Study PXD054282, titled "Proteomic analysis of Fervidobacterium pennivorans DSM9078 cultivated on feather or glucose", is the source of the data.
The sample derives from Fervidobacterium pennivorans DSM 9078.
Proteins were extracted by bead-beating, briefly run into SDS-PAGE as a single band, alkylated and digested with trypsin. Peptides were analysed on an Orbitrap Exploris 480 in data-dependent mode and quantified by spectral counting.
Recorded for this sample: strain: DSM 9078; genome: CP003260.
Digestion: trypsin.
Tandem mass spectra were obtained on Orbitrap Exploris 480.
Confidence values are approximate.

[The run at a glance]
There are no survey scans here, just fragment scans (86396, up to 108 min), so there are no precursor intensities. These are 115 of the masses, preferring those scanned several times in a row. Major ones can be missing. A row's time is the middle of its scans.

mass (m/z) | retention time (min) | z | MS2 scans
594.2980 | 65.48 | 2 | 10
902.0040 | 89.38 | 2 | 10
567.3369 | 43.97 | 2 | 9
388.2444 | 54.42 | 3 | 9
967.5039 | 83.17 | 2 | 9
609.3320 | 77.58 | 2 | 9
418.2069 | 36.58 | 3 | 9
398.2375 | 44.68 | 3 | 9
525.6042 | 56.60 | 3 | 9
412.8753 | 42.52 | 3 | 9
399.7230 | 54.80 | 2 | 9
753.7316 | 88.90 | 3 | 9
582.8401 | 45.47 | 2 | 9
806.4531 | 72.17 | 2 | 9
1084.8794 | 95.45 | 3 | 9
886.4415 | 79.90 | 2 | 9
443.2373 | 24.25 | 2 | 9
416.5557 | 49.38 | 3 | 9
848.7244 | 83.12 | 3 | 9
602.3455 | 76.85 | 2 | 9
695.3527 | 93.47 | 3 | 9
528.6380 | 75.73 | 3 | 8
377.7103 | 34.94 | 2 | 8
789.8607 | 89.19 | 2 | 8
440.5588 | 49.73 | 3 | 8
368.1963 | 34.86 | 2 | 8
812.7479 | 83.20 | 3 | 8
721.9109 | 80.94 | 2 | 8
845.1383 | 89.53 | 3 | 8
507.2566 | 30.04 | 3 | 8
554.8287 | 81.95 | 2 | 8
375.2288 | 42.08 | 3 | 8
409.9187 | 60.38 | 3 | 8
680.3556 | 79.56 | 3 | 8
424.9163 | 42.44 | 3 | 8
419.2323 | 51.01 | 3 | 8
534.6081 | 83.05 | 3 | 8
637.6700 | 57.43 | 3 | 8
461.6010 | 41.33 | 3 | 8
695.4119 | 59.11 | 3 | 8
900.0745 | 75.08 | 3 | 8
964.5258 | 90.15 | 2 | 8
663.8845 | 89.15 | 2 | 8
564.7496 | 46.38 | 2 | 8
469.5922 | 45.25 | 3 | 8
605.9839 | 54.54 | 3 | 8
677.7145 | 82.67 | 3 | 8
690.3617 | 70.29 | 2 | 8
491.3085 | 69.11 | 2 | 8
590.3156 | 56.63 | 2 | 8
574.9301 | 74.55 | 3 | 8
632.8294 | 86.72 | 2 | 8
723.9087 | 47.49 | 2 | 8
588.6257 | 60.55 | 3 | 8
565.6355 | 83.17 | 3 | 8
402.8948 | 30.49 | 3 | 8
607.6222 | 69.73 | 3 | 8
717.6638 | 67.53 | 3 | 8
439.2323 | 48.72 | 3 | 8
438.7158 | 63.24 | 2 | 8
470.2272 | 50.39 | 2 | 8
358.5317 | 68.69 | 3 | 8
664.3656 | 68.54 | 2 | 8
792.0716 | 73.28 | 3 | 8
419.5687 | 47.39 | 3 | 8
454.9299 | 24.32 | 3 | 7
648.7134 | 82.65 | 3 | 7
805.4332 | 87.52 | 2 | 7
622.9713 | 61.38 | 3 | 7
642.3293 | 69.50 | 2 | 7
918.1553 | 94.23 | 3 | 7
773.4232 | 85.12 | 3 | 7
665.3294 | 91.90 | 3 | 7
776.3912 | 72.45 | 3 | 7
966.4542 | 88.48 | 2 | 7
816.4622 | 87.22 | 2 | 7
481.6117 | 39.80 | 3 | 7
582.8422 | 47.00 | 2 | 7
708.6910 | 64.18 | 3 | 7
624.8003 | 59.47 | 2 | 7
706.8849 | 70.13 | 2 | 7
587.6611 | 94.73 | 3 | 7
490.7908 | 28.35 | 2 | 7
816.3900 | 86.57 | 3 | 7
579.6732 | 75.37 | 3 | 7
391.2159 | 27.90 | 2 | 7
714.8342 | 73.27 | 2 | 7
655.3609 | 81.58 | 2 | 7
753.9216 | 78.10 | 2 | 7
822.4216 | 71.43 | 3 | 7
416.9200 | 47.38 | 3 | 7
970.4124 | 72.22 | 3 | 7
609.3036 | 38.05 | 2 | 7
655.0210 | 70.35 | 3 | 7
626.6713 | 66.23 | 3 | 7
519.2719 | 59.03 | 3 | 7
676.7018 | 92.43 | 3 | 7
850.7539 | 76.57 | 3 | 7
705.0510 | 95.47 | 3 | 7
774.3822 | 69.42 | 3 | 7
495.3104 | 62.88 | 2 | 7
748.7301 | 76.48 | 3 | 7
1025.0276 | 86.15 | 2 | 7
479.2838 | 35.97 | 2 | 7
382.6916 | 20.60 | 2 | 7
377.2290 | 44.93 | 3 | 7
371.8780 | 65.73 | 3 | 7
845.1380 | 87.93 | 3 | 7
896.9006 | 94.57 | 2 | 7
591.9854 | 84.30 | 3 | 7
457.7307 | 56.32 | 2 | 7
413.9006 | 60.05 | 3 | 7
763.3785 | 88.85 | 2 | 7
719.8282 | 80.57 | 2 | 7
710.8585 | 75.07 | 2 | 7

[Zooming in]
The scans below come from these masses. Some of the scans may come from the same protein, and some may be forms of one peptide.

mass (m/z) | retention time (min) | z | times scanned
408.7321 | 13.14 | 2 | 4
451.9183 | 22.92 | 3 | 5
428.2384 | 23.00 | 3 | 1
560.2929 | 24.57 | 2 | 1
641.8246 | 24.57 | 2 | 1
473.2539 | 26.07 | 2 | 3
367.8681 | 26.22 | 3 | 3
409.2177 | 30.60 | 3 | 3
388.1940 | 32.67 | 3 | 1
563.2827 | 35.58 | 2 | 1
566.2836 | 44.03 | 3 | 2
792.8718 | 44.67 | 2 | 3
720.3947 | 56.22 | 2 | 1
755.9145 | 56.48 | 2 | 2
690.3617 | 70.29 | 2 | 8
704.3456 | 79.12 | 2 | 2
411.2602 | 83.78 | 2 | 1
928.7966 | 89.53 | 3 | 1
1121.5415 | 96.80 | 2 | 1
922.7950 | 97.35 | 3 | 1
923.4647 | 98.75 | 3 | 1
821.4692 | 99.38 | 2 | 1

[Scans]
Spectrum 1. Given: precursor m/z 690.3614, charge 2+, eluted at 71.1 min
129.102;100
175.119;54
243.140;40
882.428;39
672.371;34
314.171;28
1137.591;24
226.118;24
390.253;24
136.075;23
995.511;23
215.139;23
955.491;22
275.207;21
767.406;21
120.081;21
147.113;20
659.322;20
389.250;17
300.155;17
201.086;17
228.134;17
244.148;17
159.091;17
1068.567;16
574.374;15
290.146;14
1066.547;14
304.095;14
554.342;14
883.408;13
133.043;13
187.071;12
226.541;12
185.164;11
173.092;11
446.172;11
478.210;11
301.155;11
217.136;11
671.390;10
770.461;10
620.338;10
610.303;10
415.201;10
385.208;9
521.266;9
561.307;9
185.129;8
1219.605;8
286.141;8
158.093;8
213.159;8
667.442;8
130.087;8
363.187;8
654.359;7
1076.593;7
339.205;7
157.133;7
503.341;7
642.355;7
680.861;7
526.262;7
Interpretation: IEAAIDFVTSTGR (0.99)
Protein: Carbamate kinase (Ferpe_2062, H9UF15)
Peak labels:
imm. F: 120.08
y1-NH3: 158.09
y1: 175.12
a2: 215.14
int. AID: 300.16
b3: 314.17
b4: 385.21
y5: 521.27
y6: 620.34
y7: 767.41
y8: 882.43
y9: 995.51
y10: 1066.55
y11: 1137.59

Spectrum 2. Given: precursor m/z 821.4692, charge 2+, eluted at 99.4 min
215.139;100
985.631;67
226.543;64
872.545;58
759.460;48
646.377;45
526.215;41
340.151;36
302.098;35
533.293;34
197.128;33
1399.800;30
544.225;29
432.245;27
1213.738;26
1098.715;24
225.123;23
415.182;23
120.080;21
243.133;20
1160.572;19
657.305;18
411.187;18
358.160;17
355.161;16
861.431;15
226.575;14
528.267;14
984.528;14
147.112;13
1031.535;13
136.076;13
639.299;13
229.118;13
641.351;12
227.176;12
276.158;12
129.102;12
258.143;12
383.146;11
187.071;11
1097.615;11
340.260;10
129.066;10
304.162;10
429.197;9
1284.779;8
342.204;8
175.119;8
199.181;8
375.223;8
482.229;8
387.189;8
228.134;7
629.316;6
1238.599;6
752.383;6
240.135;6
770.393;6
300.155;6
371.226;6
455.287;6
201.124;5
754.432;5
Interpretation: EIDADILIILTGVEK (0.99)
Protein: Carbamate kinase (Ferpe_2062, H9UF15)
Peak labels:
y1-H2O: 129.10
y1: 147.11
int. DA: 187.07
int. IL-CO: 199.18
int. ID-CO: 201.12
a2: 215.14
b2-H2O: 225.12
int. IL: 227.18
int. ID: 229.12
b2: 243.13
y2-H2O: 258.14
y2: 276.16
int. IDA: 300.16
int. DAD: 302.10
b3-H2O: 340.15
int. ILI: 340.26
int. DIL: 342.20
b3: 358.16
y7-H2O++: 371.23
y3: 375.22
int. TGVE: 387.19
b4-H2O: 411.19
int. IDAD: 415.18
b4: 429.20
y4: 432.25
int. DILI: 455.29
b5-H2O: 526.22
y5: 533.29
b5: 544.23
a6: 629.32
b6-H2O: 639.30
y6: 646.38
b6: 657.31
b7-H2O: 752.38
y7: 759.46
b7: 770.39
y8: 872.55
y9: 985.63
y10: 1098.72
y11: 1213.74
y12: 1284.78
y13: 1399.80

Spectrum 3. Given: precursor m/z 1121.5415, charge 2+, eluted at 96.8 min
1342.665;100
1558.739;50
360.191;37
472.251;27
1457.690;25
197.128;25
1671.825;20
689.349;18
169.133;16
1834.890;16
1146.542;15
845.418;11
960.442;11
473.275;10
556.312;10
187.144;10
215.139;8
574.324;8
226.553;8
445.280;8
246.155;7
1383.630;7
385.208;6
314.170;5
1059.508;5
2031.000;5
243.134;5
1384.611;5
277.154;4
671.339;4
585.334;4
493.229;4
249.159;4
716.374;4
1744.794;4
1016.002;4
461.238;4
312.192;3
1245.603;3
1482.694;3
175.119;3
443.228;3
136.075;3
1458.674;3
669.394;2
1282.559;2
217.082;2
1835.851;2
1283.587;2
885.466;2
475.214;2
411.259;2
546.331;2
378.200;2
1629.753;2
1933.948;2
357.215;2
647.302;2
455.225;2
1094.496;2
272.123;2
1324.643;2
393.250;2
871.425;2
Compared with scan 1, the neutral mass is about 862.36 Da heavier. The peaks in common include scan 1's b3 and b4. Moved by the same mass: scan 1's y5 to 1383.63 (y12 here), y6 to 1482.69 (y13 here), y7 to 1629.75 (y14 here), y8 to 1744.79 (y15 here).
Interpretation: IEAAIDFVTSTGREC[+57.0215]LITDM (0.90)
Protein: Carbamate kinase (Ferpe_2062, H9UF15)
Peak labels:
a2: 215.14
b2: 243.13
b3: 314.17
a4: 357.22
b4: 385.21
y9: 1094.50
y11: 1282.56
y12: 1383.63
y13: 1482.69
y14: 1629.75
y15: 1744.79

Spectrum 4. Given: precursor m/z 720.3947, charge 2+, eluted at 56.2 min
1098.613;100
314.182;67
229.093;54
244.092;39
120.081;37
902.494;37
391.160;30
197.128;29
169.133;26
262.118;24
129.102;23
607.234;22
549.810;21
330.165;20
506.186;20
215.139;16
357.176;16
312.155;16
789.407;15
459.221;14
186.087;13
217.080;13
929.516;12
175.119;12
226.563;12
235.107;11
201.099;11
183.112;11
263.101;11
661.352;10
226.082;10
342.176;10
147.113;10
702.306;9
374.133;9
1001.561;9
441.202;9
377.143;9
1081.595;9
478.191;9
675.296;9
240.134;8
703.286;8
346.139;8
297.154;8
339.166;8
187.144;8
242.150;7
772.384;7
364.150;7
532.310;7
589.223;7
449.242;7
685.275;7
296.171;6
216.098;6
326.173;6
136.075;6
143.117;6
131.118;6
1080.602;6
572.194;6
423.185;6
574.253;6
Interpretation: GGGGIPVIQENGTLK (0.99)
Protein: Carbamate kinase (Ferpe_2062, H9UF15)
Peak labels:
y1-H2O: 129.10
y1: 147.11
a4: 201.10
b4: 229.09
a5: 314.18
b5: 342.18
y5: 532.31
y10++: 549.81
y6: 661.35
y7-NH3: 772.38
y7: 789.41
y8: 902.49
y9: 1001.56
y10-H2O: 1080.60
y10-NH3: 1081.60
y10: 1098.61

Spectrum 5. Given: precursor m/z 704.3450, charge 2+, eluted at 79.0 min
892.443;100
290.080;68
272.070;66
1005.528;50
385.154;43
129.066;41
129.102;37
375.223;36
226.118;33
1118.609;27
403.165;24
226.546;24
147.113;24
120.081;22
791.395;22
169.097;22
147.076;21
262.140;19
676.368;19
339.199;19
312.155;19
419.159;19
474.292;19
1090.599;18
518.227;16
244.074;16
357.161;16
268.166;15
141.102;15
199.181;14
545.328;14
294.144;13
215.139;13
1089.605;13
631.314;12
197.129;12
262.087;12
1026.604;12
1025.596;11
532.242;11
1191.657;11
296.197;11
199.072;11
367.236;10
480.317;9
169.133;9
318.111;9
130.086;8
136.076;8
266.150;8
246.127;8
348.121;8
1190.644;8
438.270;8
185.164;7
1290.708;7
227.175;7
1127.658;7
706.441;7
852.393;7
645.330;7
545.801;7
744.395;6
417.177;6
Interpretation: EC[+57.0215]LITDMAVLDK (0.99)
Protein: Carbamate kinase (Ferpe_2062, H9UF15)
Peak labels:
y1-H2O: 129.10
y1-NH3: 130.09
y1: 147.11
int. IT-H2O: 197.13
int. LI-CO: 199.18
int. IT: 215.14
int. LI: 227.18
a2: 262.09
y2: 262.14
b2-H2O: 272.07
b2: 290.08
int. DMA: 318.11
int. TDM: 348.12
y3: 375.22
b3-H2O: 385.15
b3: 403.17
int. DMAV: 417.18
int. TDMA: 419.16
y4: 474.29
y5: 545.33
y11-NH3++: 631.31
y6: 676.37
y7: 791.40
y8: 892.44
y9: 1005.53
y10: 1118.61
Another precursor seems to contribute: APVVLPQIVTPELTNM[+15.9949]LKK, 3+, precursor 703.08. Ions: b2 169.10, b3 268.17, b4 367.24, b5 480.32, y10 1190.64

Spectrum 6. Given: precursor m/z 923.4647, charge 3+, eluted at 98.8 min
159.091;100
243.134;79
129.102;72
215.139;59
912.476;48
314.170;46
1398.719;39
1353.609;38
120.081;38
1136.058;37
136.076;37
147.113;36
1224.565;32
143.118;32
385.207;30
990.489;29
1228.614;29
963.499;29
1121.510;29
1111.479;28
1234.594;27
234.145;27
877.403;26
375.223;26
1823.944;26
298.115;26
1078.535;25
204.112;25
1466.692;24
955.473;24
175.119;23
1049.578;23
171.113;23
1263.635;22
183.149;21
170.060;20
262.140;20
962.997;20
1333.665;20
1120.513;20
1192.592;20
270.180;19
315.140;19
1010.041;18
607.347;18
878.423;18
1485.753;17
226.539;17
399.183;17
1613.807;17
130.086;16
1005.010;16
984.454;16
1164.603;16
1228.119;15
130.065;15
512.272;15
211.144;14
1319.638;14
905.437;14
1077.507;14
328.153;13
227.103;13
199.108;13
Against scan 3, the neutral mass is about 526.30 Da heavier. The peaks in common include scan 3's b2, b3 and b4.
Interpretation: IEAAIDFVTSTGREC[+57.0215]LITDMAVLDK (0.90)
Protein: Carbamate kinase (Ferpe_2062, H9UF15)
Peak labels:
imm. F: 120.08
y1-H2O: 129.10
y1-NH3: 130.09
y1: 147.11
a2: 215.14
b2: 243.13
y2: 262.14
b3: 314.17
y3: 375.22
b4: 385.21
y17++: 955.47
y18++: 1005.01
y19++: 1078.54
y20++: 1136.06
y21++: 1192.59
y22++: 1228.12
y22++ M+1: 1228.61
y23++: 1263.64
y24-NH3++: 1319.64

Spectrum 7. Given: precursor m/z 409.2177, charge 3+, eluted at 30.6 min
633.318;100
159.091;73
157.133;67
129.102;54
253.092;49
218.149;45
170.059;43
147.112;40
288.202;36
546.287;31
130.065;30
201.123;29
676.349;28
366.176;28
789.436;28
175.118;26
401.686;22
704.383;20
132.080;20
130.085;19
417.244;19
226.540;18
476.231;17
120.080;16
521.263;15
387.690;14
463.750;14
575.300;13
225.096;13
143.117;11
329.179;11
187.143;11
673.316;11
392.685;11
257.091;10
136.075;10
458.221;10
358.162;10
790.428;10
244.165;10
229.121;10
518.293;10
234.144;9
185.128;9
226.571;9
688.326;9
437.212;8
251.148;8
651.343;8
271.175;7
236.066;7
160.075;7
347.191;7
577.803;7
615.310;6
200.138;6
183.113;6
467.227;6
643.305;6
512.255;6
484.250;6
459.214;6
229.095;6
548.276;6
Interpretation: ALDHLTVEEAK (0.50); alternatively AIDHLTVEEAK (0.50)
Mass alone cannot separate the I and L versions.
Protein: Carbamate kinase (Ferpe_2062, H9UF15)
Peak labels (best match):
y1-H2O: 129.10
y1-NH3: 130.09
y1: 147.11
a2: 157.13
b2: 185.13
y2-H2O: 200.14
y2-NH3: 201.12
y2: 218.15
y3-H2O: 329.18
y3: 347.19
int. VEE: 358.16
int. LDH: 366.18
b4: 437.21
y4-H2O: 458.22
y8++: 463.75
y4: 476.23
y9-H2O++: 512.26
y9++: 521.26
y5: 575.30
y10++: 577.80
b6: 651.34
y6: 676.35
y7: 789.44

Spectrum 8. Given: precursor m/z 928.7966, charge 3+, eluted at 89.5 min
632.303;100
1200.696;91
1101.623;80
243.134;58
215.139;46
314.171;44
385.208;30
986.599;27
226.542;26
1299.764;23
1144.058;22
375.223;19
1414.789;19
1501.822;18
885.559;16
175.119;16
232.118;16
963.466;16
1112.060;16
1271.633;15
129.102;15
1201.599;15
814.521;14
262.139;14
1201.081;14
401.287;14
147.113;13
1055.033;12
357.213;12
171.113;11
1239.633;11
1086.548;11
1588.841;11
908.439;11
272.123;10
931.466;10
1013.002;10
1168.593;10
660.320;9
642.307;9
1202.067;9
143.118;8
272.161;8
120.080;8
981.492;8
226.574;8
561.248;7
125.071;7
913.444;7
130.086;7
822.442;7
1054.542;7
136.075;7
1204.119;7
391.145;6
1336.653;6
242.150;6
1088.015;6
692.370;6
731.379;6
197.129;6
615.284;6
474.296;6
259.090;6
Against scan 6, the neutral mass is about 16.00 Da heavier. The peaks in common include scan 6's b2, b3, b4, y1, y2 and y3. Moved by the same mass, divided by the ion's charge: scan 6's y17++ to 963.47, y18++ to 1013.00, y20++ to 1144.06, y23++ to 1271.63.
Interpretation: IEAAIDFVTSTGREC[+57.0215]LITDM[+15.9949]AVLDK (0.99)
Protein: Carbamate kinase (Ferpe_2062, H9UF15)
Peak labels:
imm. F: 120.08
y1-H2O: 129.10
y1-NH3: 130.09
y1: 147.11
a2: 215.14
b2: 243.13
y2: 262.14
int. EAA: 272.12
b3: 314.17
y3-H2O: 357.21
y3: 375.22
b4: 385.21
y4: 474.30
y6: 692.37
y8: 908.44
y17-CH4SO++: 931.47
y17++: 963.47
y18++: 1013.00
y20++: 1144.06
y23-CH4SO++: 1239.63
y23++: 1271.63

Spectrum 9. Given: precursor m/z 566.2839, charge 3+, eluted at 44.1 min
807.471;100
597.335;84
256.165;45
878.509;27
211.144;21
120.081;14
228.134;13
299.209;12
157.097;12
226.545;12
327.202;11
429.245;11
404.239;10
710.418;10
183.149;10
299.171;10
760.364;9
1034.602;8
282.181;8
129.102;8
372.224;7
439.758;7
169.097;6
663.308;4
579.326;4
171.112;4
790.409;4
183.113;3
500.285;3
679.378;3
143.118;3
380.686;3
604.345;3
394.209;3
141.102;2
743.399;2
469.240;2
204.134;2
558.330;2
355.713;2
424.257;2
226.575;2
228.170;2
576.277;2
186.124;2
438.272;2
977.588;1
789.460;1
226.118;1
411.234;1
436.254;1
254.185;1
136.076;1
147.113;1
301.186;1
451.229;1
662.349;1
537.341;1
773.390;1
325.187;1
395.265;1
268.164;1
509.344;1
Interpretation: KYLAEGQFPSGSMGPK (0.90)
Protein: Carbamate kinase (Ferpe_2062, H9UF15)
Peak labels:
imm. F: 120.08
y1-H2O: 129.10
imm. Y: 136.08
y1: 147.11
y3: 301.19
y8++: 380.69
b8++: 469.24
y6: 576.28
b6: 662.35
y7: 663.31
y8: 760.36
b7-NH3: 773.39
b7: 790.41

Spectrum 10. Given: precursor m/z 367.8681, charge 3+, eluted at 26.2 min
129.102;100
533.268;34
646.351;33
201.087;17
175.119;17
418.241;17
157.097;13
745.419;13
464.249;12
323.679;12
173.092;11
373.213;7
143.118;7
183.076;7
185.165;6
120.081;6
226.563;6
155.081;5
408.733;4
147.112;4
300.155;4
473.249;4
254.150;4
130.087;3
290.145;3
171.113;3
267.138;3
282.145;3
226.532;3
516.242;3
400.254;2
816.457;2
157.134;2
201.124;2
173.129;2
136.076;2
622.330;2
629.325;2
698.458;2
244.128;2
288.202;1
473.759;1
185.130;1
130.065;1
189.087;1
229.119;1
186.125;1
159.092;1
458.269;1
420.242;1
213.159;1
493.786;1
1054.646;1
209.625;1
Interpretation: GVEAVIDKDR (0.99)
Protein: Carbamate kinase (Ferpe_2062, H9UF15)
Peak labels:
a2: 129.10
int. AV-CO: 143.12
b2: 157.10
int. AV: 171.11
int. EA-CO: 173.09
y1: 175.12
int. EA-H2O: 183.08
int. VI-CO: 185.17
int. EA: 201.09
int. VE-CO: 201.12
y3++: 209.63
int. VI: 213.16
int. VE: 229.12
int. DK: 244.13
y4++: 267.14
int. VEA-H2O: 282.15
y2: 290.15
int. VEA: 300.16
y5++: 323.68
y6++: 373.21
y7++: 408.73
y3: 418.24
y8++: 473.25
y4-NH3: 516.24
y4: 533.27
y5-NH3: 629.33
y5: 646.35
y6: 745.42
y7: 816.46

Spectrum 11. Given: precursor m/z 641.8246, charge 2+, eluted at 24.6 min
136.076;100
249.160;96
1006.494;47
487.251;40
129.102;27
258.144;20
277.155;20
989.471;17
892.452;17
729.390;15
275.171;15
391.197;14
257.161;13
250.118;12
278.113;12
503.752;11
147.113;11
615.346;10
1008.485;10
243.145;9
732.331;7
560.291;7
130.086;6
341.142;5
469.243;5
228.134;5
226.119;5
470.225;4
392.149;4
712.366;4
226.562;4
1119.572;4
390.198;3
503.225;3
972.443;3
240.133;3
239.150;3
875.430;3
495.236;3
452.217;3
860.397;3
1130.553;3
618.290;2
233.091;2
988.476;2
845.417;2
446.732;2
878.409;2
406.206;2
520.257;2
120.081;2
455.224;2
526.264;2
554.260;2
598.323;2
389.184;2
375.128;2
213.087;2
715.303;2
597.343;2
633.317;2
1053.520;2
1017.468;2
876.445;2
Interpretation: YINYNKPDQK (0.99)
Protein: Carbamate kinase (Ferpe_2062, H9UF15)
Peak labels:
y1-H2O: 129.10
y1-NH3: 130.09
imm. Y: 136.08
y1: 147.11
int. PD: 213.09
int. IN: 228.13
int. NK: 243.15
a2: 249.16
int. NY-CO: 250.12
y2-H2O: 257.16
y2-NH3: 258.14
y2: 275.17
b2: 277.16
int. NY: 278.11
y3: 390.20
b3: 391.20
int. YNK: 406.21
y7++: 446.73
int. NKPD: 455.22
y4-H2O: 469.24
y4-NH3: 470.23
y4: 487.25
y8-NH3++: 495.24
y8++: 503.75
a4: 526.26
b4: 554.26
y9++: 560.29
y5-NH3: 598.32
y5: 615.35
precursor-NH3++: 633.32
y6-NH3: 712.37
y6: 729.39
y7: 892.45
y8-H2O: 988.48
y8-NH3: 989.47
y8: 1006.49
b8: 1008.49
y9: 1119.57

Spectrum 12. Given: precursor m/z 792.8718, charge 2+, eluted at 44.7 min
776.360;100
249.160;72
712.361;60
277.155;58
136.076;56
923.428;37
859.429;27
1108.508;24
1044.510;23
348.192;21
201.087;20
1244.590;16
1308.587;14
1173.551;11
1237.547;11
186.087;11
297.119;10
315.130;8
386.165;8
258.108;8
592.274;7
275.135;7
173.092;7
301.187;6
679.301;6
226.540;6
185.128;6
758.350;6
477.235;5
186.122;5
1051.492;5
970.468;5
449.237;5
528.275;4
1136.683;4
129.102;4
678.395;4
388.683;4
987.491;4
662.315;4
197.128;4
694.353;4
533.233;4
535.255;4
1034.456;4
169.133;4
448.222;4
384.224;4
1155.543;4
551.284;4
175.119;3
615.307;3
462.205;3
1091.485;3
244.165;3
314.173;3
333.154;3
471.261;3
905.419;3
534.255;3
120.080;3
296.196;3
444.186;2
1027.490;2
Interpretation: YLAEGQFPSGSM[+15.9949]GPK (0.99)
Protein: Carbamate kinase (Ferpe_2062, H9UF15)
Peak labels:
imm. F: 120.08
y1-H2O: 129.10
imm. Y: 136.08
int. AE-CO: 173.09
int. LA: 185.13
int. GQ: 186.09
int. AE: 201.09
y2: 244.17
a2: 249.16
int. AEG: 258.11
b2: 277.16
int. EGQ-H2O: 297.12
y3: 301.19
int. LAE: 314.17
int. EGQ: 315.13
int. GQF: 333.15
b3: 348.19
y4-CH4SO: 384.22
int. AEGQ: 386.17
y8++: 388.68
y4: 448.22
a4: 449.24
b4: 477.24
y6-CH4SO: 528.28
b5: 534.26
y5: 535.26
y6: 592.27
y7-CH4SO: 615.31
b6: 662.32
y7: 679.30
y8-CH4SO: 712.36
y8-H2O: 758.35
y8: 776.36
y9-CH4SO: 859.43
y9-H2O: 905.42
y9: 923.43
y10-CH4SO: 987.49
y10-NH3: 1034.46
y11-CH4SO: 1044.51
y10: 1051.49
y11-NH3: 1091.49
y11: 1108.51
y12-CH4SO: 1173.55
y12: 1237.55
y13-CH4SO: 1244.59
y13: 1308.59

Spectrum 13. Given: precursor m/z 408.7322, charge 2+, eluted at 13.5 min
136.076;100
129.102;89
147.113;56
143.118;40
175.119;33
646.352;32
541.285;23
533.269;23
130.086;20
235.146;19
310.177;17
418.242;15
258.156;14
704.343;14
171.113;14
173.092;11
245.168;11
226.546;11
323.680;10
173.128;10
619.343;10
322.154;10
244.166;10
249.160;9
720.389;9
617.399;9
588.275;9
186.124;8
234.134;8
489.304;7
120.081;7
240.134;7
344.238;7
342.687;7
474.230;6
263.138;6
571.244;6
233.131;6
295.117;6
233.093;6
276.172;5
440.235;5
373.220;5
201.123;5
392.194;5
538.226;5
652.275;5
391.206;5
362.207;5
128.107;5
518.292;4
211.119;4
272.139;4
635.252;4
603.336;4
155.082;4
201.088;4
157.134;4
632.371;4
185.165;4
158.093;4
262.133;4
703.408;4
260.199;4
Relative to scan 10, the neutral mass is about 285.13 Da lighter. Shared peaks include scan 10's y1, y3, y4, y5 and y5++.
Interpretation: AVIDKDR (0.98)
Protein: Carbamate kinase (Ferpe_2062, H9UF15)
Peak labels:
a2: 143.12
y1-NH3: 158.09
b2: 171.11
y1: 175.12
y2-H2O: 272.14
y5++: 323.68
y3: 418.24
y4: 533.27
y5: 646.35

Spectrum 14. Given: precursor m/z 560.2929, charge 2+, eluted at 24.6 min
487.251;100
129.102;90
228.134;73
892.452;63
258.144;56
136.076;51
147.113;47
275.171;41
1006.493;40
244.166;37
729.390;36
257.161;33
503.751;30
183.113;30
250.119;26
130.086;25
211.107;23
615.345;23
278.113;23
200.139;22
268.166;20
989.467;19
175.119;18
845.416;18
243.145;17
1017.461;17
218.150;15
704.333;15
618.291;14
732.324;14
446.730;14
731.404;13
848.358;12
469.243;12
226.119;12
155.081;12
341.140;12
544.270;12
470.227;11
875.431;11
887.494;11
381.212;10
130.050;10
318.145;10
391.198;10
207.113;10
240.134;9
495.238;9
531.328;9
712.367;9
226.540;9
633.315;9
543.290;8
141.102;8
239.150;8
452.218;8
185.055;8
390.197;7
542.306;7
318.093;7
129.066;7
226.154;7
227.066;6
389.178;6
Against scan 11, this peptide measures about 163.06 Da lighter. Shared peaks include scan 11's y3, y4, y5, y6, y7, y7++, y8 and y8++. Moved by the same mass: scan 11's b3 to 228.13 (b2 here), b4 to 391.20 (b3 here), b8 to 845.42 (b7 here).
Interpretation: INYNKPDQK (0.99)
Protein: Carbamate kinase (Ferpe_2062, H9UF15)
Peak labels:
y1-H2O: 129.10
y1-NH3: 130.09
imm. Y: 136.08
y1: 147.11
a2: 200.14
b2-NH3: 211.11
int. KP: 226.15
b2: 228.13
int. NK: 243.15
int. NY-CO: 250.12
y2-H2O: 257.16
y2-NH3: 258.14
y2: 275.17
int. NY: 278.11
y3: 390.20
b3: 391.20
y7++: 446.73
y4-H2O: 469.24
y4-NH3: 470.23
y4: 487.25
y8-NH3++: 495.24
y8++: 503.75
y5: 615.35
y6: 729.39
b7: 845.42
y7-NH3: 875.43
y7: 892.45
y8-NH3: 989.47
y8: 1006.49

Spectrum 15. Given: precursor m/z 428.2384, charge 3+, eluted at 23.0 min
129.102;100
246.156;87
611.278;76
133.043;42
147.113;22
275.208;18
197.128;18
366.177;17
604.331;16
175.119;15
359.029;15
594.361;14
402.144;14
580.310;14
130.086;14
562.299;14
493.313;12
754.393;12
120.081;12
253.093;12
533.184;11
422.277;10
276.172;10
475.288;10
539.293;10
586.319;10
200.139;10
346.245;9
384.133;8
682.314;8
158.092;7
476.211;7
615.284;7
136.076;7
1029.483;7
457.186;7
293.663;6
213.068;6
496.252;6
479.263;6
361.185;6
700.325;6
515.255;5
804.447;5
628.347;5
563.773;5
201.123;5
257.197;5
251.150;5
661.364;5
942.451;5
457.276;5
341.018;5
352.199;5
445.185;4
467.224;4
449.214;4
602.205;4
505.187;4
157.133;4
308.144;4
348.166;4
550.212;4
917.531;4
Interpretation: LDHLTVEEAKK (0.50); alternatively IDHLTVEEAKK (0.50)
Mass alone cannot separate the I and L versions.
Protein: Carbamate kinase (Ferpe_2062, H9UF15)
Peak labels (best match):
y1-H2O: 129.10
y1-NH3: 130.09
y1: 147.11
a2: 201.12
y2-H2O: 257.20
y2: 275.21
y5-H2O++: 293.66
y3: 346.25
b3-H2O: 348.17
y6++: 352.20
b3: 366.18
y4-H2O: 457.28
int. DHLT: 467.22
y4: 475.29
b4: 479.26
b5-H2O: 562.30
b5: 580.31
y5-H2O: 586.32
y5: 604.33
b6-H2O: 661.36
y7: 804.45
y8: 917.53

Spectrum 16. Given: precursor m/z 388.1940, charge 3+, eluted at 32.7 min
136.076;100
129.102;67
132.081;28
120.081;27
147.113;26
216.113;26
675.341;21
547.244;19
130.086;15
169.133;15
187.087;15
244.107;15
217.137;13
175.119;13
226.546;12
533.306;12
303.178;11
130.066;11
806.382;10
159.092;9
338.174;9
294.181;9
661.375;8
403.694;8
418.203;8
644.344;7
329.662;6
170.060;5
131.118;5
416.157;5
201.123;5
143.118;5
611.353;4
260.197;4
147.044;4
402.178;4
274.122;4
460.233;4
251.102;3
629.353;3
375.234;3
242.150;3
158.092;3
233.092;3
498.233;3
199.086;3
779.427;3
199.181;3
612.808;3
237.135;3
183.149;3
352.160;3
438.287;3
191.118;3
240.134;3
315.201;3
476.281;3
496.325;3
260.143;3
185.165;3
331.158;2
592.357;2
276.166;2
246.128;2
Interpretation: GWIMKEDAGR (0.99)
Protein: Carbamate kinase (Ferpe_2062, H9UF15)
Peak labels:
y1-NH3: 158.09
imm. W: 159.09
y1: 175.12
a2: 216.11
b2: 244.11
y3: 303.18
y6-NH3++: 329.66
y6++: 338.17
y7++: 403.69
y4: 418.20
y8++: 460.23
y5: 547.24
y6: 675.34
y7: 806.38

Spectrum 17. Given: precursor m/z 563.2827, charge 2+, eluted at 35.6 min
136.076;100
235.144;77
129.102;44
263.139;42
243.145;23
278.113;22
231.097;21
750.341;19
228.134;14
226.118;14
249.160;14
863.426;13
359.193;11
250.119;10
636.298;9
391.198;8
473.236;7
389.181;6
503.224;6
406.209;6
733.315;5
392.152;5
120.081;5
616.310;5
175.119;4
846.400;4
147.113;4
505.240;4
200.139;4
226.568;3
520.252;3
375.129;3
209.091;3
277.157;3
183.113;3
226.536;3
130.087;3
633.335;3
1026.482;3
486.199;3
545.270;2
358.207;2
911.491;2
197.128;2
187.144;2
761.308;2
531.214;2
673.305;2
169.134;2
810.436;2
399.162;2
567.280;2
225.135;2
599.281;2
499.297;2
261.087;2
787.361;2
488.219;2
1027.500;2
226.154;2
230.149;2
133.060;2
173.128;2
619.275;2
Interpretation: VYINYNKPD (0.99)
Protein: Carbamate kinase (Ferpe_2062, H9UF15)
Peak labels:
imm. Y: 136.08
int. IN-CO: 200.14
int. KP: 226.15
int. IN: 228.13
y2: 231.10
a2: 235.14
int. NK: 243.15
int. NY-CO: 250.12
b2: 263.14
int. NY: 278.11
y3: 359.19
int. YIN: 391.20
int. YNK: 406.21
y4: 473.24
int. INYN: 505.24
int. NYNK: 520.25
y5-NH3: 619.28
y5: 636.30
y6-NH3: 733.32
y6: 750.34
y7-NH3: 846.40
y7: 863.43
y8: 1026.48

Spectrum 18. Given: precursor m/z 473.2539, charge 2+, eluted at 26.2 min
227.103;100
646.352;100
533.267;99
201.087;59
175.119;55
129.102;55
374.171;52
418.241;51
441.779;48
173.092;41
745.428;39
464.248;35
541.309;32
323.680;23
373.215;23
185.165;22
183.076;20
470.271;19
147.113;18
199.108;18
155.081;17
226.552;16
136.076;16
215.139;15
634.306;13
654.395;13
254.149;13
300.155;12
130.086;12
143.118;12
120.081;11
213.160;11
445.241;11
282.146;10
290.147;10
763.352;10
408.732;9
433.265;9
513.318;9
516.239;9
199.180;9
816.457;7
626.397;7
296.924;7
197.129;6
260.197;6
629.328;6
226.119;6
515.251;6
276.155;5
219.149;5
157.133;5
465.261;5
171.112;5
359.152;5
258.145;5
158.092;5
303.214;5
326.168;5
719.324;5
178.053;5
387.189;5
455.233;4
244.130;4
Compared with scan 13, this peptide measures about 129.04 Da heavier. Recurring here: scan 13's y1, y3, y4, y5 and y5++. Shifted by that mass: that scan's b2 to 300.16 (b3 here).
Interpretation: EAVIDKDR (0.99)
Protein: Carbamate kinase (Ferpe_2062, H9UF15)
Peak labels:
int. AV-CO: 143.12
y1-NH3: 158.09
int. AV: 171.11
a2: 173.09
y1: 175.12
b2-H2O: 183.08
int. VI-CO: 185.17
b2: 201.09
int. VI: 213.16
int. DK: 244.13
b3-H2O: 282.15
y2: 290.15
b3: 300.16
y5++: 323.68
y6++: 373.22
y7++: 408.73
y3: 418.24
precursor-H2O++: 464.25
y4-NH3: 516.24
y4: 533.27
y5-NH3: 629.33
y5: 646.35
y7: 816.46

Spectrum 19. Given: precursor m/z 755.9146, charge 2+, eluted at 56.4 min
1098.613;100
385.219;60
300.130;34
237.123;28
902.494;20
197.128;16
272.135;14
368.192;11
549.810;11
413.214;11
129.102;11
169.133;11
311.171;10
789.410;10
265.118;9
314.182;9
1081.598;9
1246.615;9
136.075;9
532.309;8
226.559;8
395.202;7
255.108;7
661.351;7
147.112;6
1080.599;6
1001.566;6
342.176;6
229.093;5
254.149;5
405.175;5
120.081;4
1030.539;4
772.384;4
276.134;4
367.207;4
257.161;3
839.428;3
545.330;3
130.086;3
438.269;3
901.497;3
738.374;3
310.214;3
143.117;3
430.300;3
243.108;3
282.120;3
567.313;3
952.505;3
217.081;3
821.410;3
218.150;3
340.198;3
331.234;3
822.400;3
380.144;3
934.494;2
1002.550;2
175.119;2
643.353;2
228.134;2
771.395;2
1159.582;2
Relative to scan 4, the neutral mass is about 71.04 Da heavier. The peaks in common include scan 4's y1, y5, y6, y7, y8, y9, y10 and y10++. Shifted by that mass: scan 4's b4 to 300.13 (b5 here), b5 to 413.21 (b6 here).
Interpretation: AGGGGIPVIQENGTLK (0.99)
Protein: Carbamate kinase (Ferpe_2062, H9UF15)
Peak labels:
y1-H2O: 129.10
y1-NH3: 130.09
y1: 147.11
int. PV-CO: 169.13
int. PV: 197.13
int. GGI: 228.13
int. GGGG: 229.09
b4: 243.11
a5: 272.14
b5-H2O: 282.12
b5: 300.13
int. IPV: 310.21
a6: 385.22
b6-H2O: 395.20
b6: 413.21
int. PVIQ: 438.27
y5: 532.31
y10++: 549.81
int. PVIQE: 567.31
y6: 661.35
y7-H2O: 771.40
y7-NH3: 772.38
y7: 789.41
y8: 902.49
y9: 1001.57
y10-H2O: 1080.60
y10: 1098.61

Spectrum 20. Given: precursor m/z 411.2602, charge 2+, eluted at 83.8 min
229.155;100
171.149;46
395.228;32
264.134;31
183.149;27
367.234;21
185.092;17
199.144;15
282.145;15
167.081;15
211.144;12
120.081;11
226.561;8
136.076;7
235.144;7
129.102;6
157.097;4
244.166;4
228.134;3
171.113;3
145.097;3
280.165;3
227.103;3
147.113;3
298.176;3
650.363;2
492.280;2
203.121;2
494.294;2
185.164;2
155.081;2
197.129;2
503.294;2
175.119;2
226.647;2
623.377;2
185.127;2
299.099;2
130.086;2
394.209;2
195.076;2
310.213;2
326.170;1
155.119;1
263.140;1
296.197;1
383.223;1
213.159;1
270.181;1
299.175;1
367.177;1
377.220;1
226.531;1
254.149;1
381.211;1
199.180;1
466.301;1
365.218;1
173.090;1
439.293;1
Interpretation: VVPSPIPL (0.90)
Protein: Carbamate kinase (Ferpe_2062, H9UF15)
Peak labels:
a2: 171.15
b2: 199.14
y2-H2O: 211.14
y2: 229.16
int. PSP-H2O: 264.13
int. SPI-H2O: 280.17
int. PSP: 282.15
b3: 296.20
int. SPI: 298.18
b4-H2O: 365.22
int. VPSP: 381.21
int. PSPI: 395.23
y4: 439.29
int. PSPIP: 492.28
y6: 623.38

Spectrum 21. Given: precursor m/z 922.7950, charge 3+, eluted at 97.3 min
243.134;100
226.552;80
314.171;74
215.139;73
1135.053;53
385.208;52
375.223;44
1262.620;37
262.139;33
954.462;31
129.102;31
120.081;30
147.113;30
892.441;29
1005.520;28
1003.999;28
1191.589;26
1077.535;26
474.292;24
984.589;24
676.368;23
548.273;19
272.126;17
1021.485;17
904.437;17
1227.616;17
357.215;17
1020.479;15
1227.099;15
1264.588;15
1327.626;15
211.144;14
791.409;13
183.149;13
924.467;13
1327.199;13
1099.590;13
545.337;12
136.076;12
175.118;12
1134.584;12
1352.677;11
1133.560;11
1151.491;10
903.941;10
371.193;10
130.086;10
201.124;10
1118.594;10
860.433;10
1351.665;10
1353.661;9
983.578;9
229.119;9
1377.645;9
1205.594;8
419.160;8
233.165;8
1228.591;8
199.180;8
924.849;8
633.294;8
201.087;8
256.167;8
Interpretation: IEAAIDFVTSTGREC[+57.0215]LIT[-18.0106]DM[+15.9949]AVLDK (0.25); alternatively IEAAIDFVTST[-18.0106]GREC[+57.0215]LITDM[+15.9949]AVLDK (0.25); alternatively IEAAIDFVTSTGREC[+57.0215]LITD[-18.0106]M[+15.9949]AVLDK (0.20); alternatively IEAAIDFVTSTGRE[-18.0106]C[+57.0215]LITDM[+15.9949]AVLDK (0.15)
Localization is not certain.
Protein: Carbamate kinase (Ferpe_2062, H9UF15)
Peak labels (best match):
imm. F: 120.08
y1-H2O: 129.10
y1-NH3: 130.09
y1: 147.11
int. EA: 201.09
int. VT: 201.12
a2: 215.14
int. ID: 229.12
b2: 243.13
int. AAI: 256.17
y2: 262.14
int. EAA: 272.13
b3: 314.17
y3-H2O: 357.22
int. AAID: 371.19
y3: 375.22
b4: 385.21
y4: 474.29
y5: 545.34
y15++: 860.43
y16++: 903.94
y16++ M+1: 904.44
y17++: 954.46
y18++: 1004.00
y19++: 1077.54
y20++: 1135.05
y21++: 1191.59
b12: 1205.59
y22++: 1227.10
y23++: 1262.62

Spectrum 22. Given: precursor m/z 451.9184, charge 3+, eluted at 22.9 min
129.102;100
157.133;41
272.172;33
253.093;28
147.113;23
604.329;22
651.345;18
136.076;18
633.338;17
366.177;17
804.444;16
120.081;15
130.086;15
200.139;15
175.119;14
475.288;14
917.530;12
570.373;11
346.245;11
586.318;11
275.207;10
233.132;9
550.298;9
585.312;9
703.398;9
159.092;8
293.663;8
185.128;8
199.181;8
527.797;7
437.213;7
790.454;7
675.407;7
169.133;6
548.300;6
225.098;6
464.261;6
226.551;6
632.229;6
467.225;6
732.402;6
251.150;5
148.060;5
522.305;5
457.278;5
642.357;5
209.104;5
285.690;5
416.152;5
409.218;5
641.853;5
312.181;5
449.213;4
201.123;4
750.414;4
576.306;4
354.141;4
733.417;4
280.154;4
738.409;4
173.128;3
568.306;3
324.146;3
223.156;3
Interpretation: ALDHLTVEEAKK (0.50); alternatively AIDHLTVEEAKK (0.50)
Mass alone cannot separate the I and L versions.
Protein: Carbamate kinase (Ferpe_2062, H9UF15)
Peak labels (best match):
y1-H2O: 129.10
y1-NH3: 130.09
y1: 147.11
a2: 157.13
int. TV-CO: 173.13
b2: 185.13
int. AK: 200.14
int. TV: 201.12
int. HL-CO: 223.16
int. DH-CO: 225.10
int. HL: 251.15
int. DH: 253.09
y2: 275.21
y5-H2O++: 293.66
y3: 346.25
int. LDH: 366.18
a4: 409.22
b4: 437.21
y4-H2O: 457.28
int. DHLT: 467.23
y4: 475.29
a5: 522.31
y9++: 527.80
b5: 550.30
y10-H2O++: 576.31
y10++: 585.31
y5-H2O: 586.32
y5: 604.33
b6-H2O: 633.34
y11++: 641.85
y11++ M+1: 642.36
b6: 651.35
y6: 703.40
b7-H2O: 732.40
b7: 750.41
y7: 804.44
y8: 917.53

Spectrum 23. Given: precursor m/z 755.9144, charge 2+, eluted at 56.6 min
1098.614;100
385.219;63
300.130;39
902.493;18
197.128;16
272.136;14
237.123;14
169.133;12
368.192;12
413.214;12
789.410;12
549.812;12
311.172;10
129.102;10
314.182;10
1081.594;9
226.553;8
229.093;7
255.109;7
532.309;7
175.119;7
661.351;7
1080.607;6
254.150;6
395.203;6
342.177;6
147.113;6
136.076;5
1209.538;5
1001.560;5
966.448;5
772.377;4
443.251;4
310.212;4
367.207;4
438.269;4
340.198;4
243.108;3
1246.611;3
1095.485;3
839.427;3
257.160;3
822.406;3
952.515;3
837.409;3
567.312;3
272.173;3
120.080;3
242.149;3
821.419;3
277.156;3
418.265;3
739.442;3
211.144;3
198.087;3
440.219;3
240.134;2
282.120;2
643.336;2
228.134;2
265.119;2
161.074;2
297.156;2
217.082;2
The same precursor as scan 19 and at about the same time. Recurring here: that scan's y1, y5, y6, y7, y8, y9, y10 and y10++.
Interpretation: AGGGGIPVIQENGTLK (0.99)
Protein: Carbamate kinase (Ferpe_2062, H9UF15)
Peak labels:
y1-H2O: 129.10
y1: 147.11
int. PV-CO: 169.13
int. PV: 197.13
int. IP: 211.14
int. GGI: 228.13
int. GGGG: 229.09
int. IQ: 242.15
b4: 243.11
a5: 272.14
b5-H2O: 282.12
b5: 300.13
int. IPV: 310.21
a6: 385.22
b6-H2O: 395.20
b6: 413.21
y4: 418.27
int. PVIQ: 438.27
y5: 532.31
y10++: 549.81
int. PVIQE: 567.31
y6-H2O: 643.34
y6: 661.35
y7-NH3: 772.38
y7: 789.41
y8: 902.49
y9: 1001.56
y10-H2O: 1080.61
y10-NH3: 1081.59
y10: 1098.61

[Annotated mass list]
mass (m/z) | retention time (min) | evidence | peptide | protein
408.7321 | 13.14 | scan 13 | AVIDKDR | Carbamate kinase (H9UF15)
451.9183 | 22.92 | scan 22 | ALDHLTVEEAKK (I or L uncertain) | Carbamate kinase (H9UF15)
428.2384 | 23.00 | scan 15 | LDHLTVEEAKK (I or L uncertain) | Carbamate kinase (H9UF15)
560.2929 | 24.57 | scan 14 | INYNKPDQK | Carbamate kinase (H9UF15)
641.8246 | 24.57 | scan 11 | YINYNKPDQK | Carbamate kinase (H9UF15)
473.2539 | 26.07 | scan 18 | EAVIDKDR | Carbamate kinase (H9UF15)
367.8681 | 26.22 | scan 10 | GVEAVIDKDR | Carbamate kinase (H9UF15)
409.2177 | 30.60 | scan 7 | ALDHLTVEEAK (I or L uncertain) | Carbamate kinase (H9UF15)
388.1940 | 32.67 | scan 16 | GWIMKEDAGR | Carbamate kinase (H9UF15)
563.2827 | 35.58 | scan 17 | VYINYNKPD | Carbamate kinase (H9UF15)
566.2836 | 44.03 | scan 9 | KYLAEGQFPSGSMGPK | Carbamate kinase (H9UF15)
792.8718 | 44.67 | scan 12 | YLAEGQFPSGSM[+15.9949]GPK | Carbamate kinase (H9UF15)
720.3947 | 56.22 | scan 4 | GGGGIPVIQENGTLK | Carbamate kinase (H9UF15)
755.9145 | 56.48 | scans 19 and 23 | AGGGGIPVIQENGTLK | Carbamate kinase (H9UF15)
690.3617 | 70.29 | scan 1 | IEAAIDFVTSTGR | Carbamate kinase (H9UF15)
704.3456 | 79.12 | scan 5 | EC[+57.0215]LITDMAVLDK | Carbamate kinase (H9UF15)
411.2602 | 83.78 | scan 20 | VVPSPIPL | Carbamate kinase (H9UF15)
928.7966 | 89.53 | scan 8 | IEAAIDFVTSTGREC[+57.0215]LITDM[+15.9949]AVLDK | Carbamate kinase (H9UF15)
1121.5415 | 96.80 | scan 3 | IEAAIDFVTSTGREC[+57.0215]LITDM | Carbamate kinase (H9UF15)
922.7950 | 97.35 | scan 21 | IEAAIDFVTSTGREC[+57.0215]LIT[-18.0106]DM[+15.9949]AVLDK (site uncertain) | Carbamate kinase (H9UF15)
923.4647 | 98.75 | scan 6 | IEAAIDFVTSTGREC[+57.0215]LITDMAVLDK | Carbamate kinase (H9UF15)
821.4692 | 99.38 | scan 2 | EIDADILIILTGVEK | Carbamate kinase (H9UF15)

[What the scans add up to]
- Scans 1, 2, 3, 4, 5, 6, 7, 8, 9, 10, 11, 12, 13, 14, 15, 16, 17, 18, 19, 20, 21, 22 and 23: 20 peptides of Carbamate kinase (Ferpe_2062, H9UF15). These scans cover residues 147-156, 161-168, 189-214 and 222-299 of its 311 residues.